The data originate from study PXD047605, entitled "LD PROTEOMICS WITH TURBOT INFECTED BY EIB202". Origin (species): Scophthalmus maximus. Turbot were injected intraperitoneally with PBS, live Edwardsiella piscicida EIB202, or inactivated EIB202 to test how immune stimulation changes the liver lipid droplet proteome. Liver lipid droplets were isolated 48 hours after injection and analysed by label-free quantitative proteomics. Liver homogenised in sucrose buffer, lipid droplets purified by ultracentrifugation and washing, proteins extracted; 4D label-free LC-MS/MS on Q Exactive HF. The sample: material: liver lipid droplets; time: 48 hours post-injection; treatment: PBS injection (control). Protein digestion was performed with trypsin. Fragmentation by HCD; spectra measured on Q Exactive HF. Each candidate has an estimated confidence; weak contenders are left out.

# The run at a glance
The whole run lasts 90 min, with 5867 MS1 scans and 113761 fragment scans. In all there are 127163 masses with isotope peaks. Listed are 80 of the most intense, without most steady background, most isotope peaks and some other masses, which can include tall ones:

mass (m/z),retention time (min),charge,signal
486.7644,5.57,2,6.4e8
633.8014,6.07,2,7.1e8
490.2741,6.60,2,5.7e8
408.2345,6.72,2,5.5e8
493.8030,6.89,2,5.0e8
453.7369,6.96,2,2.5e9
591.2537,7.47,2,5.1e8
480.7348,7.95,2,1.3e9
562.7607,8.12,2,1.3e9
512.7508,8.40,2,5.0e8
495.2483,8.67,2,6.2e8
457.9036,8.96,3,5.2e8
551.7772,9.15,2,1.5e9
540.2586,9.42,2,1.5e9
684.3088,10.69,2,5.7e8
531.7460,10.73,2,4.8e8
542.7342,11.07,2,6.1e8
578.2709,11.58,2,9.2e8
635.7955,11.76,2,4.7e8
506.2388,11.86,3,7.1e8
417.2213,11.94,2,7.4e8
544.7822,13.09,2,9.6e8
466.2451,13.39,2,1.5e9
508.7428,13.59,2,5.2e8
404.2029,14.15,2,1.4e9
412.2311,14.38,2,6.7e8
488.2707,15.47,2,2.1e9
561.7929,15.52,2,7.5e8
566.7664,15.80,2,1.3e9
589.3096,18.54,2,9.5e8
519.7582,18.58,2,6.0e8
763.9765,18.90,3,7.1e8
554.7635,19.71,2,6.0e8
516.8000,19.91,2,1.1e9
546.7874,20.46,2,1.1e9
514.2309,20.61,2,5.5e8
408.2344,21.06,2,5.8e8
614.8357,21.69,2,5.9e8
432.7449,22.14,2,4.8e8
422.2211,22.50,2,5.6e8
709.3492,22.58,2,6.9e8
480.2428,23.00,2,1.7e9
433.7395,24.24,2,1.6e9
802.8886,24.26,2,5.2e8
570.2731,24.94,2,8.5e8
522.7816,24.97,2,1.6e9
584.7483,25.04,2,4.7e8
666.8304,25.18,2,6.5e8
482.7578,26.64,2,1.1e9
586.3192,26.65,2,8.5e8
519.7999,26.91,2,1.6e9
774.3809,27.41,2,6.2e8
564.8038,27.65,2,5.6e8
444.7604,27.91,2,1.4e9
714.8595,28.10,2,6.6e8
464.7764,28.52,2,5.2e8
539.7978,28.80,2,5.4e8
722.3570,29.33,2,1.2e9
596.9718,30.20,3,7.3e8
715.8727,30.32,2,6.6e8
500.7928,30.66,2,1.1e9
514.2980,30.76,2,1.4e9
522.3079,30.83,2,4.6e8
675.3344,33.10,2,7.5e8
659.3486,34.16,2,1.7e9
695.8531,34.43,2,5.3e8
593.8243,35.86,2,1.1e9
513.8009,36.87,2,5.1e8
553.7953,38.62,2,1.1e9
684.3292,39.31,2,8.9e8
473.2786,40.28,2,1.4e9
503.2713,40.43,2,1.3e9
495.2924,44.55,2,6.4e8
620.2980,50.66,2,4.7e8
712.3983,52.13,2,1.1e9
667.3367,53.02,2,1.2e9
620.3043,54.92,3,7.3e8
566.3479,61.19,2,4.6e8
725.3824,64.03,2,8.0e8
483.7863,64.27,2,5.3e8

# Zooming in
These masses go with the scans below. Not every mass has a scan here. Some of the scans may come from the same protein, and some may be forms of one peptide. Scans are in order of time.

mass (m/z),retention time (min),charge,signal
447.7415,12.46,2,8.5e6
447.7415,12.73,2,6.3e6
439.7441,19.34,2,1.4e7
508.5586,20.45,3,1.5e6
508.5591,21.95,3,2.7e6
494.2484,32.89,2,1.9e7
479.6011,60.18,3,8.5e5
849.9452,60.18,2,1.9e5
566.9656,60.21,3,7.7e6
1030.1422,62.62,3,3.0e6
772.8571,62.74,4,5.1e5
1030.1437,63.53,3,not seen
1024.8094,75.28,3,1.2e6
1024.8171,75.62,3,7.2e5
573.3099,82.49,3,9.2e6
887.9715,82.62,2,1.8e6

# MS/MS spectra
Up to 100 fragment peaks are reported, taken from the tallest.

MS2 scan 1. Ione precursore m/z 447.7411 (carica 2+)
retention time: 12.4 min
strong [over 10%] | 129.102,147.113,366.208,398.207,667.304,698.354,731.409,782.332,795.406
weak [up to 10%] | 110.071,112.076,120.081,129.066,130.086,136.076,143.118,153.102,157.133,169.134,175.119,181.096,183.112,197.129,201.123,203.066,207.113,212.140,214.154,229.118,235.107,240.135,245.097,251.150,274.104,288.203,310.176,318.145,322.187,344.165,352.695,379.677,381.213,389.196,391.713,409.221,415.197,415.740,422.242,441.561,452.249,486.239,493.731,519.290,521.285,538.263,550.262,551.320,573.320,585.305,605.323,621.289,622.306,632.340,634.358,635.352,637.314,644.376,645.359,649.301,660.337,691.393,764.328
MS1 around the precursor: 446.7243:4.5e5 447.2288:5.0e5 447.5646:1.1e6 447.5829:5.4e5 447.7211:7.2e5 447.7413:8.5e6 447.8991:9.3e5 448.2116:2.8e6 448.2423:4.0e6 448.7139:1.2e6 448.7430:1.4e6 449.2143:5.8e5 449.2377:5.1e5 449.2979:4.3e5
Ion assignments: y1 +K = 147.11; y2 +Y = 310.18; y3 +A = 381.21; y4 +A = 452.25; y5 +V = 551.32; y6 +M(ox) = 698.35; y7 +P = 795.41; y7^2 = 398.21; b2 +VP = 197.13; b3 +M(ox) = 344.17; b6 +VAA = 585.31; y1-18 = 129.10; y1-17 = 130.09; y6-64 = 634.36; y7-64 = 731.41; y7-64^2 = 366.21; a2 = 169.13; parent-64^2 = 415.74; int. AY-28 = 207.11; int. AY = 235.11; int. PM(ox) = 245.10; int. PM(ox)VAA = 486.24; int. PM(ox)VAAY = 649.30; imm. Y = 136.08
Proposed sequence: VPM(ox)VAAYK 99%
Source protein: Annexin (SMAX5B_017378, A0A2U9CPP2)

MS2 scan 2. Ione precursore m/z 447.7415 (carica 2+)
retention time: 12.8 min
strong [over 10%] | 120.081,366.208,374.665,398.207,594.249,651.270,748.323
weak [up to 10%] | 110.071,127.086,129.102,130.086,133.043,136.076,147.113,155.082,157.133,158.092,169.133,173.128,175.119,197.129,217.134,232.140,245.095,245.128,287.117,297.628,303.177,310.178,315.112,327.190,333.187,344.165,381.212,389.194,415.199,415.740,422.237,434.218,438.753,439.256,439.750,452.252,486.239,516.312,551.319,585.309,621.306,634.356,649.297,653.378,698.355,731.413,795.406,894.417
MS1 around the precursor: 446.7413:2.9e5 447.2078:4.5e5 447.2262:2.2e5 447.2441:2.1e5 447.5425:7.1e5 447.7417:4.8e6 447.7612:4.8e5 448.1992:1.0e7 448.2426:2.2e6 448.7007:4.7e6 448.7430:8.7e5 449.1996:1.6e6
Same precursor as scan 1 and at about the same time. Recurring here: scan 1's y1, y2, y3, y4, y5, y6, y7 and y7^2.
Ion assignments: y1 +K = 147.11; y2 +Y = 310.18; y3 +A = 381.21; y4 +A = 452.25; y5 +V = 551.32; y6 +M(ox) = 698.36; y7 +P = 795.41; y7^2 = 398.21; b2 +VP = 197.13; b3 +M(ox) = 344.17; b6 +VAA = 585.31; y1-18 = 129.10; y1-17 = 130.09; y6-64 = 634.36; y7-64 = 731.41; y7-64^2 = 366.21; a2 = 169.13; parent-64^2 = 415.74; int. PM(ox)VA = 415.20; int. PM(ox)VAA = 486.24; int. PM(ox)VAAY = 649.30; imm. Y = 136.08
Proposed sequence: VPM(ox)VAAYK 99%
Source protein: Annexin (SMAX5B_017378, A0A2U9CPP2)
Probable co-eluting peptide: FPGC(cam)MAGR, charge 2, m/z 448.20; its peaks: y1 = 175.12; y2 = 232.14; b2 = 245.13; y3 = 303.18; y4 = 434.22; y5 = 594.25; y6 = 651.27; y7 = 748.32

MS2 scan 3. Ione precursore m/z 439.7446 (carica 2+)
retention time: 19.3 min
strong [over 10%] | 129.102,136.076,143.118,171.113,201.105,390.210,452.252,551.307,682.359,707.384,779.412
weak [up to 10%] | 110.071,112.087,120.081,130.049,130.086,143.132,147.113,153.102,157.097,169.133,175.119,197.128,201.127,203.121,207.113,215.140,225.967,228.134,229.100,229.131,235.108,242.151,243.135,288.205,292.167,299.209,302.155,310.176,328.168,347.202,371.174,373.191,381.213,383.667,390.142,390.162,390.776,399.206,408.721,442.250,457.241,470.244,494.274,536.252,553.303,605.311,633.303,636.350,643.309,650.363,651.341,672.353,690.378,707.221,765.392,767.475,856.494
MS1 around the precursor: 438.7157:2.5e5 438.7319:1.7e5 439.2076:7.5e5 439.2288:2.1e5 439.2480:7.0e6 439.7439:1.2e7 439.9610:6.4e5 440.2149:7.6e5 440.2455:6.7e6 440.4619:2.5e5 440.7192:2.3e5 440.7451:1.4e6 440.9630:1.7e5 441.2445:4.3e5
Compared with scan 1, the neutral mass is about 15.99 Da lighter. Shared peaks include scan 1's b2, y1, y2, y3 and y4. Shifted by that mass, divided by the ion's charge: scan 1's b3 to 328.17, y6 to 682.36, y7 to 779.41, y7^2 to 390.21.
Ion assignments: y1 +K = 147.11; y2 +Y = 310.18; y3 +A = 381.21; y4 +A = 452.25; y6 +MV = 682.36; y7 +P = 779.41; y7^2 = 390.21; b2 +VP = 197.13; b3 +M = 328.17; y1-18 = 129.10; y1-17 = 130.09; y2-18 = 292.17; b6-18 = 551.31; a2 = 169.13; int. PM-28 = 201.11; int. AY-28 = 207.11; int. PM = 229.10; int. AY = 235.11; int. VAA = 242.15; int. MVA = 302.16; int. MVAA = 373.19; int. PMVA = 399.21; int. PMVAA = 470.24; int. PMVAAY = 633.30; imm. Y = 136.08
Proposed sequence: VPMVAAYK 99%
Source protein: Annexin (SMAX5B_017378, A0A2U9CPP2)
Probable co-eluting peptide: AVGVGFATR, charge 2, m/z 439.25; its peaks: b2 = 171.11; y1 = 175.12; b3 = 228.13; y3 = 347.20; y4 = 494.27; y6 = 650.36; y7 = 707.38

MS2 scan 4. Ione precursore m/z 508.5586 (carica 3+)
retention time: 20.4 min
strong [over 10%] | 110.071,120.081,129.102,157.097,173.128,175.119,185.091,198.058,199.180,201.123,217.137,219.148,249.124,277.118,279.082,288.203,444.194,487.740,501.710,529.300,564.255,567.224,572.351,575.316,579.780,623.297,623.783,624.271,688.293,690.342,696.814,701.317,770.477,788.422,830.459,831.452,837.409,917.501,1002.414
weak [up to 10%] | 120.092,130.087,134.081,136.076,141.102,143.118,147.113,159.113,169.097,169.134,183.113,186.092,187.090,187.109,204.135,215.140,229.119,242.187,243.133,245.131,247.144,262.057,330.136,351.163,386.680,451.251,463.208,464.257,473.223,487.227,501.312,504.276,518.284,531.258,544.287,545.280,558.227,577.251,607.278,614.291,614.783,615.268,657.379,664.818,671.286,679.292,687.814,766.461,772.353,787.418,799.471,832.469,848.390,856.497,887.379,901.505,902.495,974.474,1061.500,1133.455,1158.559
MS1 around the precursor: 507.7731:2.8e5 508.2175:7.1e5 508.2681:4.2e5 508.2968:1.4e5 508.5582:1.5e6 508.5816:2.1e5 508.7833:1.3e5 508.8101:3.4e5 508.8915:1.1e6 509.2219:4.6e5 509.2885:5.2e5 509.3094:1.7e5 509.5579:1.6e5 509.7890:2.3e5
Ion assignments: y1 +R = 175.12; y2 +L = 288.20; y4 +SE = 504.28; y5 +A = 575.32; y6 +D = 690.34; y7 +F = 837.41; y8 +H = 974.47; y8^2 = 487.74; y9 +S = 1061.50; y9^2 = 531.26; y10 +P = 1158.56; y10^2 = 579.78; y11^2 +S = 623.30; y12^2 +M(ox) = 696.81; b2 +MM(ox) = 279.08; y11-18^2 = 614.29; y11-17^2 = 614.78; y12-64^2 = 664.82; y12-18^2 = 687.81; parent-64^3 = 487.23; imm. H = 110.07; imm. F = 120.08
Proposed sequence: MM(ox)SPSHFDASELR 98%
Source protein: Annexin (SMAX5B_017378, A0A2U9CPP2)

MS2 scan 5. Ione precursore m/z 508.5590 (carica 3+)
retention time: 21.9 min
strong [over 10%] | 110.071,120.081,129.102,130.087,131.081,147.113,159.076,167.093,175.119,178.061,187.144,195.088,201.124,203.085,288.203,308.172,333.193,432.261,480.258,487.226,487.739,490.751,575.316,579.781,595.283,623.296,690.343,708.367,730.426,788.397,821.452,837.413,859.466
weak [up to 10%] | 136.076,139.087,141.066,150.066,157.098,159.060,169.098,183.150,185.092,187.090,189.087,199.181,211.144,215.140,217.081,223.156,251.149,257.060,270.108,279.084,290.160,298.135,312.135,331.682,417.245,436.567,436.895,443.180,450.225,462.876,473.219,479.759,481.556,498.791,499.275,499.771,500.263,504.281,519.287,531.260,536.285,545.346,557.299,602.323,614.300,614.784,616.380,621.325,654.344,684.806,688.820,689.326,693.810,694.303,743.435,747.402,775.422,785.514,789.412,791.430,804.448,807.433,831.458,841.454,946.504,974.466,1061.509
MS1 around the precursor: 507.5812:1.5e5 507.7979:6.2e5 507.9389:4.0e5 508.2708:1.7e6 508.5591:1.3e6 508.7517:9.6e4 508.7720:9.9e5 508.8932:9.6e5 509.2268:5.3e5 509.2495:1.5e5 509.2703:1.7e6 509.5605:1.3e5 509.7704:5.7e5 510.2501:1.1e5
Same precursor as scan 4. A modification may sit on another residue here, which would move the fragments between the two sites. The peaks in common include scan 4's y6, y7, y8, y8^2, y9, y9^2, y10^2 and y11^2.
Ion assignments: y1 +R = 175.12; y2 +L = 288.20; y3 +E = 417.25; y4 +S = 504.28; y5 +A = 575.32; y6 +D = 690.34; y7 +F = 837.41; y8 +H = 974.47; y8^2 = 487.74; y9 +S = 1061.51; y9^2 = 531.26; y10^2 +P = 579.78; y11^2 +S = 623.30; y12^2 +M = 688.82; b2 +M(ox)M = 279.08; y5-18 = 557.30; y11-18^2 = 614.30; y11-17^2 = 614.78; parent-64^3 = 487.23; imm. H = 110.07; imm. F = 120.08; y12^2 iso1 = 689.33
Proposed sequence: M(ox)MSPSHFDASELR 70%; alternatively MM(ox)SPSHFDASELR 25%
Source protein: Annexin (SMAX5B_017378, A0A2U9CPP2)

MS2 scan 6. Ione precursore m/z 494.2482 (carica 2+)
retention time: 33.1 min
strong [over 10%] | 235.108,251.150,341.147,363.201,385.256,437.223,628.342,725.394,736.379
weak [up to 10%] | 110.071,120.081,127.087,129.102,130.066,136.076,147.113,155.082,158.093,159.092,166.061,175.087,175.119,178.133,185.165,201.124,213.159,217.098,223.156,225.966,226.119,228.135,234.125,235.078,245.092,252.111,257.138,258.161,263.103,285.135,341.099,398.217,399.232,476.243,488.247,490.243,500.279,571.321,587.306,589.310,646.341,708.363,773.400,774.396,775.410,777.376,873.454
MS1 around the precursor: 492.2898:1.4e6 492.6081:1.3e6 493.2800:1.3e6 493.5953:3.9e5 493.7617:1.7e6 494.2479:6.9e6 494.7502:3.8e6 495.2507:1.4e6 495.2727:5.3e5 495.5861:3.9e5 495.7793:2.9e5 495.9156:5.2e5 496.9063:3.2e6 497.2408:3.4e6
Ion assignments: y1 +R = 175.12; y3 +PL = 385.26; y4 +D = 500.28; y5 +A = 571.32; y6 +G = 628.34; y7 +P = 725.39; y7^2 = 363.20; b2 +DF = 263.10; y1-17 = 158.09; y7-17 = 708.36; b2-18 = 245.09; a2 = 235.11; int. PG-28 = 127.09; int. PG = 155.08; int. PGA = 226.12; int. PGAD = 341.15; imm. F = 120.08
Proposed sequence: DFPGADPLR 99%
Source protein: Annexin (SMAX5B_017378, A0A2U9CPP2)

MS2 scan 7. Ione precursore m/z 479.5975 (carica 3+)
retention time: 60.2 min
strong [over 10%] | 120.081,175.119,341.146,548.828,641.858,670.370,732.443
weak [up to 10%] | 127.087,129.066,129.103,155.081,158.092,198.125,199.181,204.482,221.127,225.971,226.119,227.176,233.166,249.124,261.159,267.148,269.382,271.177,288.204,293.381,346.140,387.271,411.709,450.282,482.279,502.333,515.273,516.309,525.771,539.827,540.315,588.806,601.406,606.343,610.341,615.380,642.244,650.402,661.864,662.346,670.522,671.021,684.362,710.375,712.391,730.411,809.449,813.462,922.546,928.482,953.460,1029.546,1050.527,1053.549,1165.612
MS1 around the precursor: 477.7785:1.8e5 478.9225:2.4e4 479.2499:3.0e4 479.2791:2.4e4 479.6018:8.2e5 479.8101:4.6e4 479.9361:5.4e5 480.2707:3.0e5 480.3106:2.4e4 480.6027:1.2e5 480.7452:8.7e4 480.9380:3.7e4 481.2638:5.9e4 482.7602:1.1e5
Ion assignments: y1 +R = 175.12; y2 +L = 288.20; y3 +V = 387.27; y4 +E = 516.31; y5 +V = 615.38; y6 +D = 730.41; y9^2 +PLR = 548.83; y10^2 +D = 606.34; y11^2 +A = 641.86; y12^2 +G = 670.37; b2 +PG = 155.08; b3 +A = 226.12; b4 +D = 341.15; b8^2 = 411.71; b10 +VE = 1050.53; b10^2 = 525.77; y1-17 = 158.09; y2-17 = 271.18; y6-18 = 712.39; y9-18^2 = 539.83; y9-17^2 = 540.32; y12-17^2 = 661.86; a2 = 127.09; a3 = 198.13; int. GA = 129.07
Proposed sequence: PGADPLRDVEVLR 99%
Source protein: Annexin (SMAX5B_017378, A0A2U9CPP2)

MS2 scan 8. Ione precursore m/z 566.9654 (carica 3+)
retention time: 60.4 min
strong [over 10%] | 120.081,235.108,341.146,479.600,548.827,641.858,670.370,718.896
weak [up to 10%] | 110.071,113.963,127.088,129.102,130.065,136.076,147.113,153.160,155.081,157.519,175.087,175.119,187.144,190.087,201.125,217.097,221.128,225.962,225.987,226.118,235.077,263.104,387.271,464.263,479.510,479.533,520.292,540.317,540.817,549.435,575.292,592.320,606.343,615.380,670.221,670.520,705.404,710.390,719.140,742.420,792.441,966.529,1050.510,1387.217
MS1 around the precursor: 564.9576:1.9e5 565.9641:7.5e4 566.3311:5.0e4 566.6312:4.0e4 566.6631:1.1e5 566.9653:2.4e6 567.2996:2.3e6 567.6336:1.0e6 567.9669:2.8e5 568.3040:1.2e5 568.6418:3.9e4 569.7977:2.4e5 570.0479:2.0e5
Compared with scan 7, the neutral mass is about 262.10 Da heavier. The peaks in common include scan 7's y1, y3, y5, y9^2, y10^2, y11^2 and y12^2.
Ion assignments: y1 +R = 175.12; y3 +VL = 387.27; y5 +VE = 615.38; y9^2 = 548.83; y10^2 +D = 606.34; y11^2 +A = 641.86; y12^2 +G = 670.37; y13^2 +P = 718.90; y13^3 = 479.60; b2 +DF = 263.10; y9-17^2 = 540.32; a2 = 235.11; int. PG-28 = 127.09; int. PG = 155.08; int. PGA = 226.12; int. PGAD = 341.15; imm. F = 120.08; y9-17^2 iso1 = 540.82
Proposed sequence: DFPGADPLRDVEVLR 99%
Source protein: Annexin (SMAX5B_017378, A0A2U9CPP2)

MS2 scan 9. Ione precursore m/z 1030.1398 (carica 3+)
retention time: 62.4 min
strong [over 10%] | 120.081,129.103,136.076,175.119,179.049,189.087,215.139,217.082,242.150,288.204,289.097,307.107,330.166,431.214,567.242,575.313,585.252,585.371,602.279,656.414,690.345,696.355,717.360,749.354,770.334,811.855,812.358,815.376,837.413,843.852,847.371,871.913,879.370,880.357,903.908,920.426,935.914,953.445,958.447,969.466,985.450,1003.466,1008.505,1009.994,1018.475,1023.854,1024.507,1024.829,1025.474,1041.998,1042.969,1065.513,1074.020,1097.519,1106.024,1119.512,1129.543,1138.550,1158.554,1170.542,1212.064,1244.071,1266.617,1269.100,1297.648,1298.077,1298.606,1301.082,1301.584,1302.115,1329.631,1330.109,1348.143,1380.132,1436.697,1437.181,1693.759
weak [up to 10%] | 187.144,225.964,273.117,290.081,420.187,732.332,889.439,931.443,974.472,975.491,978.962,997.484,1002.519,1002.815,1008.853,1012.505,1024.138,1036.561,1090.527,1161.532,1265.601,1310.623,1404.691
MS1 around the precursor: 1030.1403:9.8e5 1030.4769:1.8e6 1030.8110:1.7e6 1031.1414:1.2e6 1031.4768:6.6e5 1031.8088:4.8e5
Against scan 4, this peptide measures about 1564.74 Da heavier. Shared peaks include scan 4's y1, y2, y5, y6, y7, y8 and y10.
Ion assignments: y1 +R = 175.12; y2 +L = 288.20; y5 +ASE = 575.31; y6 +D = 690.35; y7 +F = 837.41; y8 +H = 974.47; y10 +PS = 1158.55; y13^2 +MM(diox)S = 770.33; y14^2 +M(ox) = 843.85; y15^2 +A = 879.37; y16^2 +I = 935.91; y17^2 +V = 985.45; y18^2 +L = 1042.00; y19^2 +Q = 1106.02; y20^2 +E = 1170.54; y21^2 +F = 1244.07; y22^2 +N = 1301.08; y24^2 +TG = 1380.13; y24^3 = 920.43; b2 +SE = 217.08; b3 +L = 330.17; b4 +T = 431.21; b6 +GN = 602.28; b7 +F = 749.35; y14-64^2 = 811.86; y15-64^2 = 847.37; y16-64^2 = 903.91; y17-64^2 = 953.45; y18-64^2 = 1009.99; y19-64^2 = 1074.02; y19-17^2 = 1097.52; y20-18^2 = 1161.53; y22-64^2 = 1269.10; b6-17 = 585.25; b7-17 = 732.33; a2 = 189.09; parent-18^3 = 1024.14; int. LT-28 = 187.14; int. LT = 215.14; int. QL = 242.15; int. TGNF = 420.19; imm. F = 120.08; y14-64^2 iso1 = 812.36; y22^2 iso1 = 1301.58
Proposed sequence: SELTGNFEQLVIAM(ox)MM(diox)SPSHFDASELR 55%; alternatively SELTGNFEQLVIAM(ox)M(diox)MSPSHFDASELR 25%; alternatively SELTGNFEQLVIAMM(diox)M(ox)SPSHFDASELR 5%
Source protein: Annexin (SMAX5B_017378, A0A2U9CPP2)

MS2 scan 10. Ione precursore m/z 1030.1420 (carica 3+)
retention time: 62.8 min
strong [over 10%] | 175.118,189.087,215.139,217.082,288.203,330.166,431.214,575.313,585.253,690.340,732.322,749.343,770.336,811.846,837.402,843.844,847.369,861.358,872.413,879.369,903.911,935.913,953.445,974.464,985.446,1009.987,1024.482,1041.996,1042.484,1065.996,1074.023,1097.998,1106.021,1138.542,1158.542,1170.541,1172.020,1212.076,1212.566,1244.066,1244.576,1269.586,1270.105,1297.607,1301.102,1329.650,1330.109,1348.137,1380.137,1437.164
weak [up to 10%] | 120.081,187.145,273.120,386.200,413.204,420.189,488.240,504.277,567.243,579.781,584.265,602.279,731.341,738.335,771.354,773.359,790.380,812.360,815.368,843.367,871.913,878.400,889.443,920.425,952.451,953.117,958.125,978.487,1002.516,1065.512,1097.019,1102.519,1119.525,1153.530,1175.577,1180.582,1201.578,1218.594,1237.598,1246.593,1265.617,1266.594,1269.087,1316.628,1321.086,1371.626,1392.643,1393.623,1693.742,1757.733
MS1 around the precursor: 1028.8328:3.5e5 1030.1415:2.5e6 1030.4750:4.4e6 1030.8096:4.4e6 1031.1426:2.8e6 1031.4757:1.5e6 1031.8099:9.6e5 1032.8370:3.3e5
Ion assignments: y1 +R = 175.12; y2 +L = 288.20; y4 +SE = 504.28; y5 +A = 575.31; y6 +D = 690.34; y7 +F = 837.40; y8 +H = 974.46; y10 +PS = 1158.54; y10^2 = 579.78; y13^2 +MM(diox)S = 770.34; y14^2 +M(ox) = 843.84; y15 +A = 1757.73; y15^2 = 879.37; y16^2 +I = 935.91; y17^2 +V = 985.45; y18^2 +L = 1042.00; y19^2 +Q = 1106.02; y20^2 +E = 1170.54; y21^2 +F = 1244.07; y22^2 +N = 1301.10; y24^2 +TG = 1380.14; y24^3 = 920.43; b2 +SE = 217.08; b3 +L = 330.17; b4 +T = 431.21; b5 +G = 488.24; b6 +N = 602.28; b7 +F = 749.34; b8 +E = 878.40; b10 +QL = 1119.53; b11 +V = 1218.59; y14-64^2 = 811.85; y15-64 = 1693.74; y15-64^2 = 847.37; y16-64^2 = 903.91; y17-64^2 = 953.45; y18-64^2 = 1009.99; y19-64^2 = 1074.02; y19-18^2 = 1097.02; y20-64^2 = 1138.54; y21-64^2 = 1212.08; y22-64^2 = 1269.09; y23-17^2 = 1321.09; y24-64^2 = 1348.14; y24-17^2 = 1371.63; b4-18 = 413.20; b6-18 = 584.27; b6-17 = 585.25; b7-18 = 731.34; b7-17 = 732.32; b8-17 = 861.36; b10-17 = 1102.52; b11-17 = 1201.58; a2 = 189.09; parent-17^3 = 1024.48; int. LT-28 = 187.15; int. LT = 215.14; int. TGN = 273.12; int. TGNF = 420.19; imm. F = 120.08; y21^2 iso1 = 1244.58; y22-64^2 iso1 = 1269.59
Proposed sequence: SELTGNFEQLVIAM(ox)MM(diox)SPSHFDASELR 35%; alternatively SELTGNFEQLVIAMM(diox)M(ox)SPSHFDASELR 30%; alternatively SELTGNFEQLVIAM(ox)M(diox)MSPSHFDASELR 20%
Source protein: Annexin (SMAX5B_017378, A0A2U9CPP2)

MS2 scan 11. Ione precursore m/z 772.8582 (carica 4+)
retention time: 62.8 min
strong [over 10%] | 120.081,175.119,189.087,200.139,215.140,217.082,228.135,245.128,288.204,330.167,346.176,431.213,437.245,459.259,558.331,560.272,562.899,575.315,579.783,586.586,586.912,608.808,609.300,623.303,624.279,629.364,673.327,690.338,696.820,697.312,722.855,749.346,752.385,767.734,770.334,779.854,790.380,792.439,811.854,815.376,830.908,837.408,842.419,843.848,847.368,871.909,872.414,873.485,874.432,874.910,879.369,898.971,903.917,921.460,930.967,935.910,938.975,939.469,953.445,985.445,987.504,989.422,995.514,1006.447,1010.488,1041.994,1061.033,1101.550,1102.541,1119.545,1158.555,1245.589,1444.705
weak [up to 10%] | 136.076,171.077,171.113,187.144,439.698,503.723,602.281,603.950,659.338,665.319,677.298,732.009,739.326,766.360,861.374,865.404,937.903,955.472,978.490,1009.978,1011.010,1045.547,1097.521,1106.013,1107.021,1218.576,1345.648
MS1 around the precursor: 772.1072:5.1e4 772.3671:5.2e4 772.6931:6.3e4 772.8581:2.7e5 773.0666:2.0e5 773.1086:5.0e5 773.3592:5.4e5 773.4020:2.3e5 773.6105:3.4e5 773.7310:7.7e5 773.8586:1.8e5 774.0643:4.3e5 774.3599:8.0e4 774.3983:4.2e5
Ion assignments: y1 +R = 175.12; y2 +L = 288.20; y5 +ASE = 575.32; y6 +D = 690.34; y7 +F = 837.41; y10 +PSH = 1158.56; y10^2 = 579.78; y11 +S = 1245.59; y11^2 = 623.30; y13^2 +MM(diox) = 770.33; y14^2 +M(ox) = 843.85; y14^3 = 562.90; y15^2 +A = 879.37; y15^3 = 586.59; y16^2 +I = 935.91; y16^3 = 624.28; y17^2 +V = 985.45; y18^2 +L = 1041.99; y19^2 +Q = 1106.01; b2 +SE = 217.08; b3 +L = 330.17; b4 +T = 431.21; b6 +GN = 602.28; b7 +F = 749.35; b9 +EQ = 1006.45; b10 +L = 1119.55; y6-17 = 673.33; y14-64^2 = 811.85; y15-64^2 = 847.37; y16-64^2 = 903.92; y17-64^2 = 953.45; y19-17^2 = 1097.52; b8-17 = 861.37; b9-17 = 989.42; a2 = 189.09; int. LT-28 = 187.14; int. LT = 215.14; imm. F = 120.08
Proposed sequence: SELTGNFEQLVIAM(ox)MM(diox)SPSHFDASELR 45%; alternatively SELTGNFEQLVIAM(ox)M(diox)MSPSHFDASELR 30%; alternatively SELTGNFEQLVIAMM(diox)M(ox)SPSHFDASELR 15%
Source protein: Annexin (SMAX5B_017378, A0A2U9CPP2)

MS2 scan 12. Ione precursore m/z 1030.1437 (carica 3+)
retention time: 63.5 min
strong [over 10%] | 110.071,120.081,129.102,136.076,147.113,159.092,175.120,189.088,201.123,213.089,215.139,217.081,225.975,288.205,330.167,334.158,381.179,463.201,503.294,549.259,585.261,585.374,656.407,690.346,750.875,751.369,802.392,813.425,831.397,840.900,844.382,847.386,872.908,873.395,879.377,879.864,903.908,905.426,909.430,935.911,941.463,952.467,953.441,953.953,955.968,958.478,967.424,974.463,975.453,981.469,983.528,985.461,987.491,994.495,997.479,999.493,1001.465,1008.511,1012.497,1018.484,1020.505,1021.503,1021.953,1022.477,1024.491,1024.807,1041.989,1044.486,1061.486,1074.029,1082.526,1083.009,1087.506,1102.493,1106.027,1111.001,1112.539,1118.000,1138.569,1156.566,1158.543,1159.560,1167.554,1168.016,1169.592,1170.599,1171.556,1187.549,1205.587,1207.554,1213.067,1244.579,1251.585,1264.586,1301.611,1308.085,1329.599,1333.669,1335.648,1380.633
Ion assignments: y1 +R = 175.12; y2 +L = 288.21; y6 = 690.35; y8 +HF = 974.46; y9 +S = 1061.49; y10 +P = 1158.54; y15^2 = 879.38; y16^2 +I = 935.91; y17^2 +V = 985.46; y18^2 +L = 1041.99; y19^2 +Q = 1106.03; y23^2 = 1329.60; b2 +SE = 217.08; b3 +L = 330.17; y9-17 = 1044.49; y16-64^2 = 903.91; b6-17 = 585.26; b10-17 = 1102.49; b20-17^2 = 1118.00; a2 = 189.09; imm. H = 110.07; imm. F = 120.08
Proposed sequence: SELTGNFEQLVIAMM(ox)M(diox)SPSHFDASELR 35%; alternatively SELTGNFEQLVIAM(ox)MM(diox)SPSHFDASELR 35%; alternatively SELTGNFEQLVIAM(ox)M(diox)MSPSHFDASELR 20%
Source protein: Annexin (SMAX5B_017378, A0A2U9CPP2)

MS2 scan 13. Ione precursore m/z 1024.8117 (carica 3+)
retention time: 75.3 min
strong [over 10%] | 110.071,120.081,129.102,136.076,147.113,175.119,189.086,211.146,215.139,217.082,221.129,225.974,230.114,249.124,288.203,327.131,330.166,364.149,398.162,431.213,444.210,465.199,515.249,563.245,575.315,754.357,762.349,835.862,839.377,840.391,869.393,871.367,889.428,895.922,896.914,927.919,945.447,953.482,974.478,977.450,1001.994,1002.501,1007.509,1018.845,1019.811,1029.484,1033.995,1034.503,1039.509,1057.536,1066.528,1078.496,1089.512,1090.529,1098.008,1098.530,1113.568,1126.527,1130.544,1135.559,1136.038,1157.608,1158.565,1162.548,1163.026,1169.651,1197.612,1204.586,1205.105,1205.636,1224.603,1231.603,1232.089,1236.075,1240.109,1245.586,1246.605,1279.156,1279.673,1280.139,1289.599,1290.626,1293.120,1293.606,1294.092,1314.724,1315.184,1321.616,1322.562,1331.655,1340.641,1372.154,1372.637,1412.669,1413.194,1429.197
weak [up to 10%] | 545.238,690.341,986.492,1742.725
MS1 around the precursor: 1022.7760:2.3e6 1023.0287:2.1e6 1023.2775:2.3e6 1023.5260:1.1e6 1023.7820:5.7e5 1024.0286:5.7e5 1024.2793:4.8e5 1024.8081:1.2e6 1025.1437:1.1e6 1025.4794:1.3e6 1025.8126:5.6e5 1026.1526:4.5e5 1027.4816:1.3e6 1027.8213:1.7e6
Against scan 4, the neutral mass is about 1548.76 Da heavier. Shared peaks include that scan's y1, y2, y5, y6, y8 and y10.
Ion assignments: y1 +R = 175.12; y2 +L = 288.20; y5 +ASE = 575.32; y6 +D = 690.34; y8 +HF = 974.48; y10 +PS = 1158.57; y11 +S = 1245.59; y13^2 +MM(ox) = 762.35; y14^2 +M(ox) = 835.86; y15^2 +A = 871.37; y16^2 +I = 927.92; y17^2 +V = 977.45; y18^2 +L = 1034.00; y19^2 +Q = 1098.01; y20^2 +E = 1162.55; y21^2 +F = 1236.08; y22^2 +N = 1293.12; y23^2 +G = 1321.62; y24^2 +T = 1372.15; b2 +SE = 217.08; b3 +L = 330.17; b4 +T = 431.21; y15-64^2 = 839.38; y16-64^2 = 895.92; y17-64^2 = 945.45; y18-64^2 = 1001.99; y19-17^2 = 1089.51; y20-64^2 = 1130.54; a2 = 189.09; imm. H = 110.07; imm. F = 120.08; y18-64^2 iso1 = 1002.50; y18^2 iso1 = 1034.50
Proposed sequence: SELTGNFEQLVIAM(ox)MM(ox)SPSHFDASELR 50%; alternatively SELTGNFEQLVIAM(ox)M(ox)MSPSHFDASELR 30%; alternatively SELTGNFEQLVIAMM(ox)M(ox)SPSHFDASELR 15%
Source protein: Annexin (SMAX5B_017378, A0A2U9CPP2)

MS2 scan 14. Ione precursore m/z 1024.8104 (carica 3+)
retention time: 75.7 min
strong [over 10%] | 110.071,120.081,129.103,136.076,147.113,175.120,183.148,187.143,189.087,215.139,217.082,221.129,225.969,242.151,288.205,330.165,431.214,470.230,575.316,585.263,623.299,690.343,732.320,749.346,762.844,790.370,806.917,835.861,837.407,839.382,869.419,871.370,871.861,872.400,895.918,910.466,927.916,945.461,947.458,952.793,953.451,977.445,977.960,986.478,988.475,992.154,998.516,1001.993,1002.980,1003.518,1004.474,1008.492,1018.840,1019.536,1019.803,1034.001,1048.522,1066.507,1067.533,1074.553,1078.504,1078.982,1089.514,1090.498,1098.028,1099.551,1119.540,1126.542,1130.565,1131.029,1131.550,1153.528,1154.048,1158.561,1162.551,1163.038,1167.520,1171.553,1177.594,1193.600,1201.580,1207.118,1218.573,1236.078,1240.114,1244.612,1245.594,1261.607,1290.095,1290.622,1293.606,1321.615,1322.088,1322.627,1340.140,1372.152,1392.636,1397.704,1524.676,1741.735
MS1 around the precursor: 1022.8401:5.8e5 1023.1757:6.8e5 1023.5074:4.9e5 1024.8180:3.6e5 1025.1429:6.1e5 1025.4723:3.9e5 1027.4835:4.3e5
Against scan 4, the neutral mass is about 1548.76 Da heavier. Shared peaks include that scan's y1, y2, y5, y6, y7, y10 and y11^2.
Ion assignments: y1 +R = 175.12; y2 +L = 288.21; y5 +ASE = 575.32; y6 +D = 690.34; y7 +F = 837.41; y10 +PSH = 1158.56; y11 +S = 1245.59; y11^2 = 623.30; y12 +M(ox) = 1392.64; y14^2 +MM(ox) = 835.86; y15 +A = 1741.74; y15^2 = 871.37; y16^2 +I = 927.92; y17^2 +V = 977.45; y18^2 +L = 1034.00; y19^2 +Q = 1098.03; y20^2 +E = 1162.55; y21^2 +F = 1236.08; y23^2 +GN = 1321.62; y24^2 +T = 1372.15; y25^3 +L = 952.79; b2 +SE = 217.08; b3 +L = 330.17; b4 +T = 431.21; b7 +GNF = 749.35; b10 +EQL = 1119.54; y16-64^2 = 895.92; y18-64^2 = 1001.99; y19-17^2 = 1089.51; y20-18^2 = 1153.53; y20-17^2 = 1154.05; y24-64^2 = 1340.14; b5-18 = 470.23; b6-17 = 585.26; b7-17 = 732.32; b11-17 = 1201.58; a2 = 189.09; int. LT-28 = 187.14; int. LT = 215.14; int. QL = 242.15; imm. H = 110.07; imm. F = 120.08
Proposed sequence: SELTGNFEQLVIAMM(ox)M(ox)SPSHFDASELR 55%; alternatively SELTGNFEQLVIAM(ox)MM(ox)SPSHFDASELR 40%; alternatively SELTGNFEQLVIAM(ox)M(ox)MSPSHFDASELR 5%
Source protein: Annexin (SMAX5B_017378, A0A2U9CPP2)

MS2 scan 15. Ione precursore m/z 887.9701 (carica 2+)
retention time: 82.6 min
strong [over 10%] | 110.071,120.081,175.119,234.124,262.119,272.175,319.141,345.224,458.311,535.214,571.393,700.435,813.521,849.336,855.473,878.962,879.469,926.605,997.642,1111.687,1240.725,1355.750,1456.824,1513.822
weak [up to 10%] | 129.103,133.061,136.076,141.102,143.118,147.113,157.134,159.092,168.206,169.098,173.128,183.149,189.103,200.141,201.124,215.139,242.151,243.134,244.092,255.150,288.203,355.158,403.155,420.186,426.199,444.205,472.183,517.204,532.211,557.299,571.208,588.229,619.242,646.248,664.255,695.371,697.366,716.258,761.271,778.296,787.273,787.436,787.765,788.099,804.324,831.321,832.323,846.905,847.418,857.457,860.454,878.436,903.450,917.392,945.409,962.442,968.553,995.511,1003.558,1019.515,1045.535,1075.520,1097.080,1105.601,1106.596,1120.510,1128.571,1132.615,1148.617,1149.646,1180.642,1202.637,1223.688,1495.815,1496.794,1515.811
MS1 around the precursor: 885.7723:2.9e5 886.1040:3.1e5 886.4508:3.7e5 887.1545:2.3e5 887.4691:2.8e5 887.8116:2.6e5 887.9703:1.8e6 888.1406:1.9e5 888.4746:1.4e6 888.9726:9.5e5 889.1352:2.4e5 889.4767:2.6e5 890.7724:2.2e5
Ion assignments: y1 +R = 175.12; y2 +I = 288.20; y3 +G = 345.22; y4 +L = 458.31; y5 +L = 571.39; y6 +E = 700.44; y7 +I = 813.52; y8 +I = 926.61; y9 +A = 997.64; y10 +N = 1111.69; y11 +E = 1240.73; y12 +D = 1355.75; y14 +GT = 1513.82; b2 +(cam)-GF = 262.12; b3 +G = 319.14; b4 +T = 420.19; b5 +D = 535.21; b6 +E = 664.26; b7 +N = 778.30; b8 +A = 849.34; y11-17 = 1223.69; y14-18 = 1495.82; y14-17 = 1496.79; b5-18 = 517.20; b6-18 = 646.25; b7-17 = 761.27; b8-18 = 831.32; a2 = 234.12; parent-18^2 = 878.96; int. IE-28 = 215.14; int. IE = 243.13; int. EN = 244.09; imm. F = 120.08; parent-18^2 iso1 = 879.47
Proposed sequence: (cam)-GFGTDENAIIELLGIR 40%
Source protein: Annexin (SMAX5B_017378, A0A2U9CPP2), if the peptide is right

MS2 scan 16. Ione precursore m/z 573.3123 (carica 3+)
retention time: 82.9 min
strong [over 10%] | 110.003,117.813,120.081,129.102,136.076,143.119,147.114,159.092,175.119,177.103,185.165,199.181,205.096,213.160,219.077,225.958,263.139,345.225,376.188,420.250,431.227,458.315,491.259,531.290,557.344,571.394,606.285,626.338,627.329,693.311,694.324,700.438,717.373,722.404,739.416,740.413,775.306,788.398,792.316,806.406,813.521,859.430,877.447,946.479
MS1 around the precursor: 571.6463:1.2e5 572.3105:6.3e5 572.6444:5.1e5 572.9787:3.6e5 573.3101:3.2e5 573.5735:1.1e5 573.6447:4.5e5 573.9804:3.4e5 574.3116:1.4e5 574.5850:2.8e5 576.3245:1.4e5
Ion assignments: y1 +R = 175.12; y3 +GI = 345.23; y4 +L = 458.32; y5 +L = 571.39; y6 +E = 700.44; y7 +I = 813.52; b2 +GF = 205.10; b8 = 792.32; a2 = 177.10; imm. F = 120.08
Proposed sequence: GFGTDENAIIELLGIR 90%
Source protein: Annexin (SMAX5B_017378, A0A2U9CPP2)
Probable co-eluting peptide: MNPLGLIVALSDSGTAR, charge 3, m/z 572.31; its peaks: y5 = 491.26; y6 = 606.29; b6 = 626.34; b7 = 739.42; y8 = 806.41

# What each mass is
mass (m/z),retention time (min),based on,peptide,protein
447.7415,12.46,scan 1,VPM(ox)VAAYK,Annexin (A0A2U9CPP2)
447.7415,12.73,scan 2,VPM(ox)VAAYK,Annexin (A0A2U9CPP2)
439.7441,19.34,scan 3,VPMVAAYK,Annexin (A0A2U9CPP2)
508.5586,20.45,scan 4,MM(ox)SPSHFDASELR,Annexin (A0A2U9CPP2)
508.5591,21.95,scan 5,M(ox)MSPSHFDASELR (site uncertain),Annexin (A0A2U9CPP2)
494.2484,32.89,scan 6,DFPGADPLR,Annexin (A0A2U9CPP2)
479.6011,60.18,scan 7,PGADPLRDVEVLR,Annexin (A0A2U9CPP2)
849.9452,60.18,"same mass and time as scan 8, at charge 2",DFPGADPLRDVEVLR,Annexin (A0A2U9CPP2)
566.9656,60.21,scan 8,DFPGADPLRDVEVLR,Annexin (A0A2U9CPP2)
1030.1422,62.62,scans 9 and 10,SELTGNFEQLVIAM(ox)MM(diox)SPSHFDASELR (site uncertain),Annexin (A0A2U9CPP2)
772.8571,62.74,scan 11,SELTGNFEQLVIAM(ox)MM(diox)SPSHFDASELR (site uncertain),Annexin (A0A2U9CPP2)
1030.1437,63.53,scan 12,SELTGNFEQLVIAMM(ox)M(diox)SPSHFDASELR (site uncertain),Annexin (A0A2U9CPP2)
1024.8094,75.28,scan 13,SELTGNFEQLVIAM(ox)MM(ox)SPSHFDASELR (site uncertain),Annexin (A0A2U9CPP2)
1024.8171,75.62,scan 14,SELTGNFEQLVIAMM(ox)M(ox)SPSHFDASELR (site uncertain),Annexin (A0A2U9CPP2)
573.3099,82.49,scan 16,GFGTDENAIIELLGIR,Annexin (A0A2U9CPP2)
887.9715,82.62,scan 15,(cam)-GFGTDENAIIELLGIR (only a guess),"Annexin (A0A2U9CPP2), if the peptide is right"

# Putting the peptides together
- Scans 1, 2, 3, 4, 5, 6, 7, 8, 9, 10, 11, 12, 13, 14 and 16: 7 peptides of Annexin (SMAX5B_017378, A0A2U9CPP2). These scans cover residues 196-210, 215-230, 236-243 and 256-282 of its 2430 residues. Scan 15 may belong here too.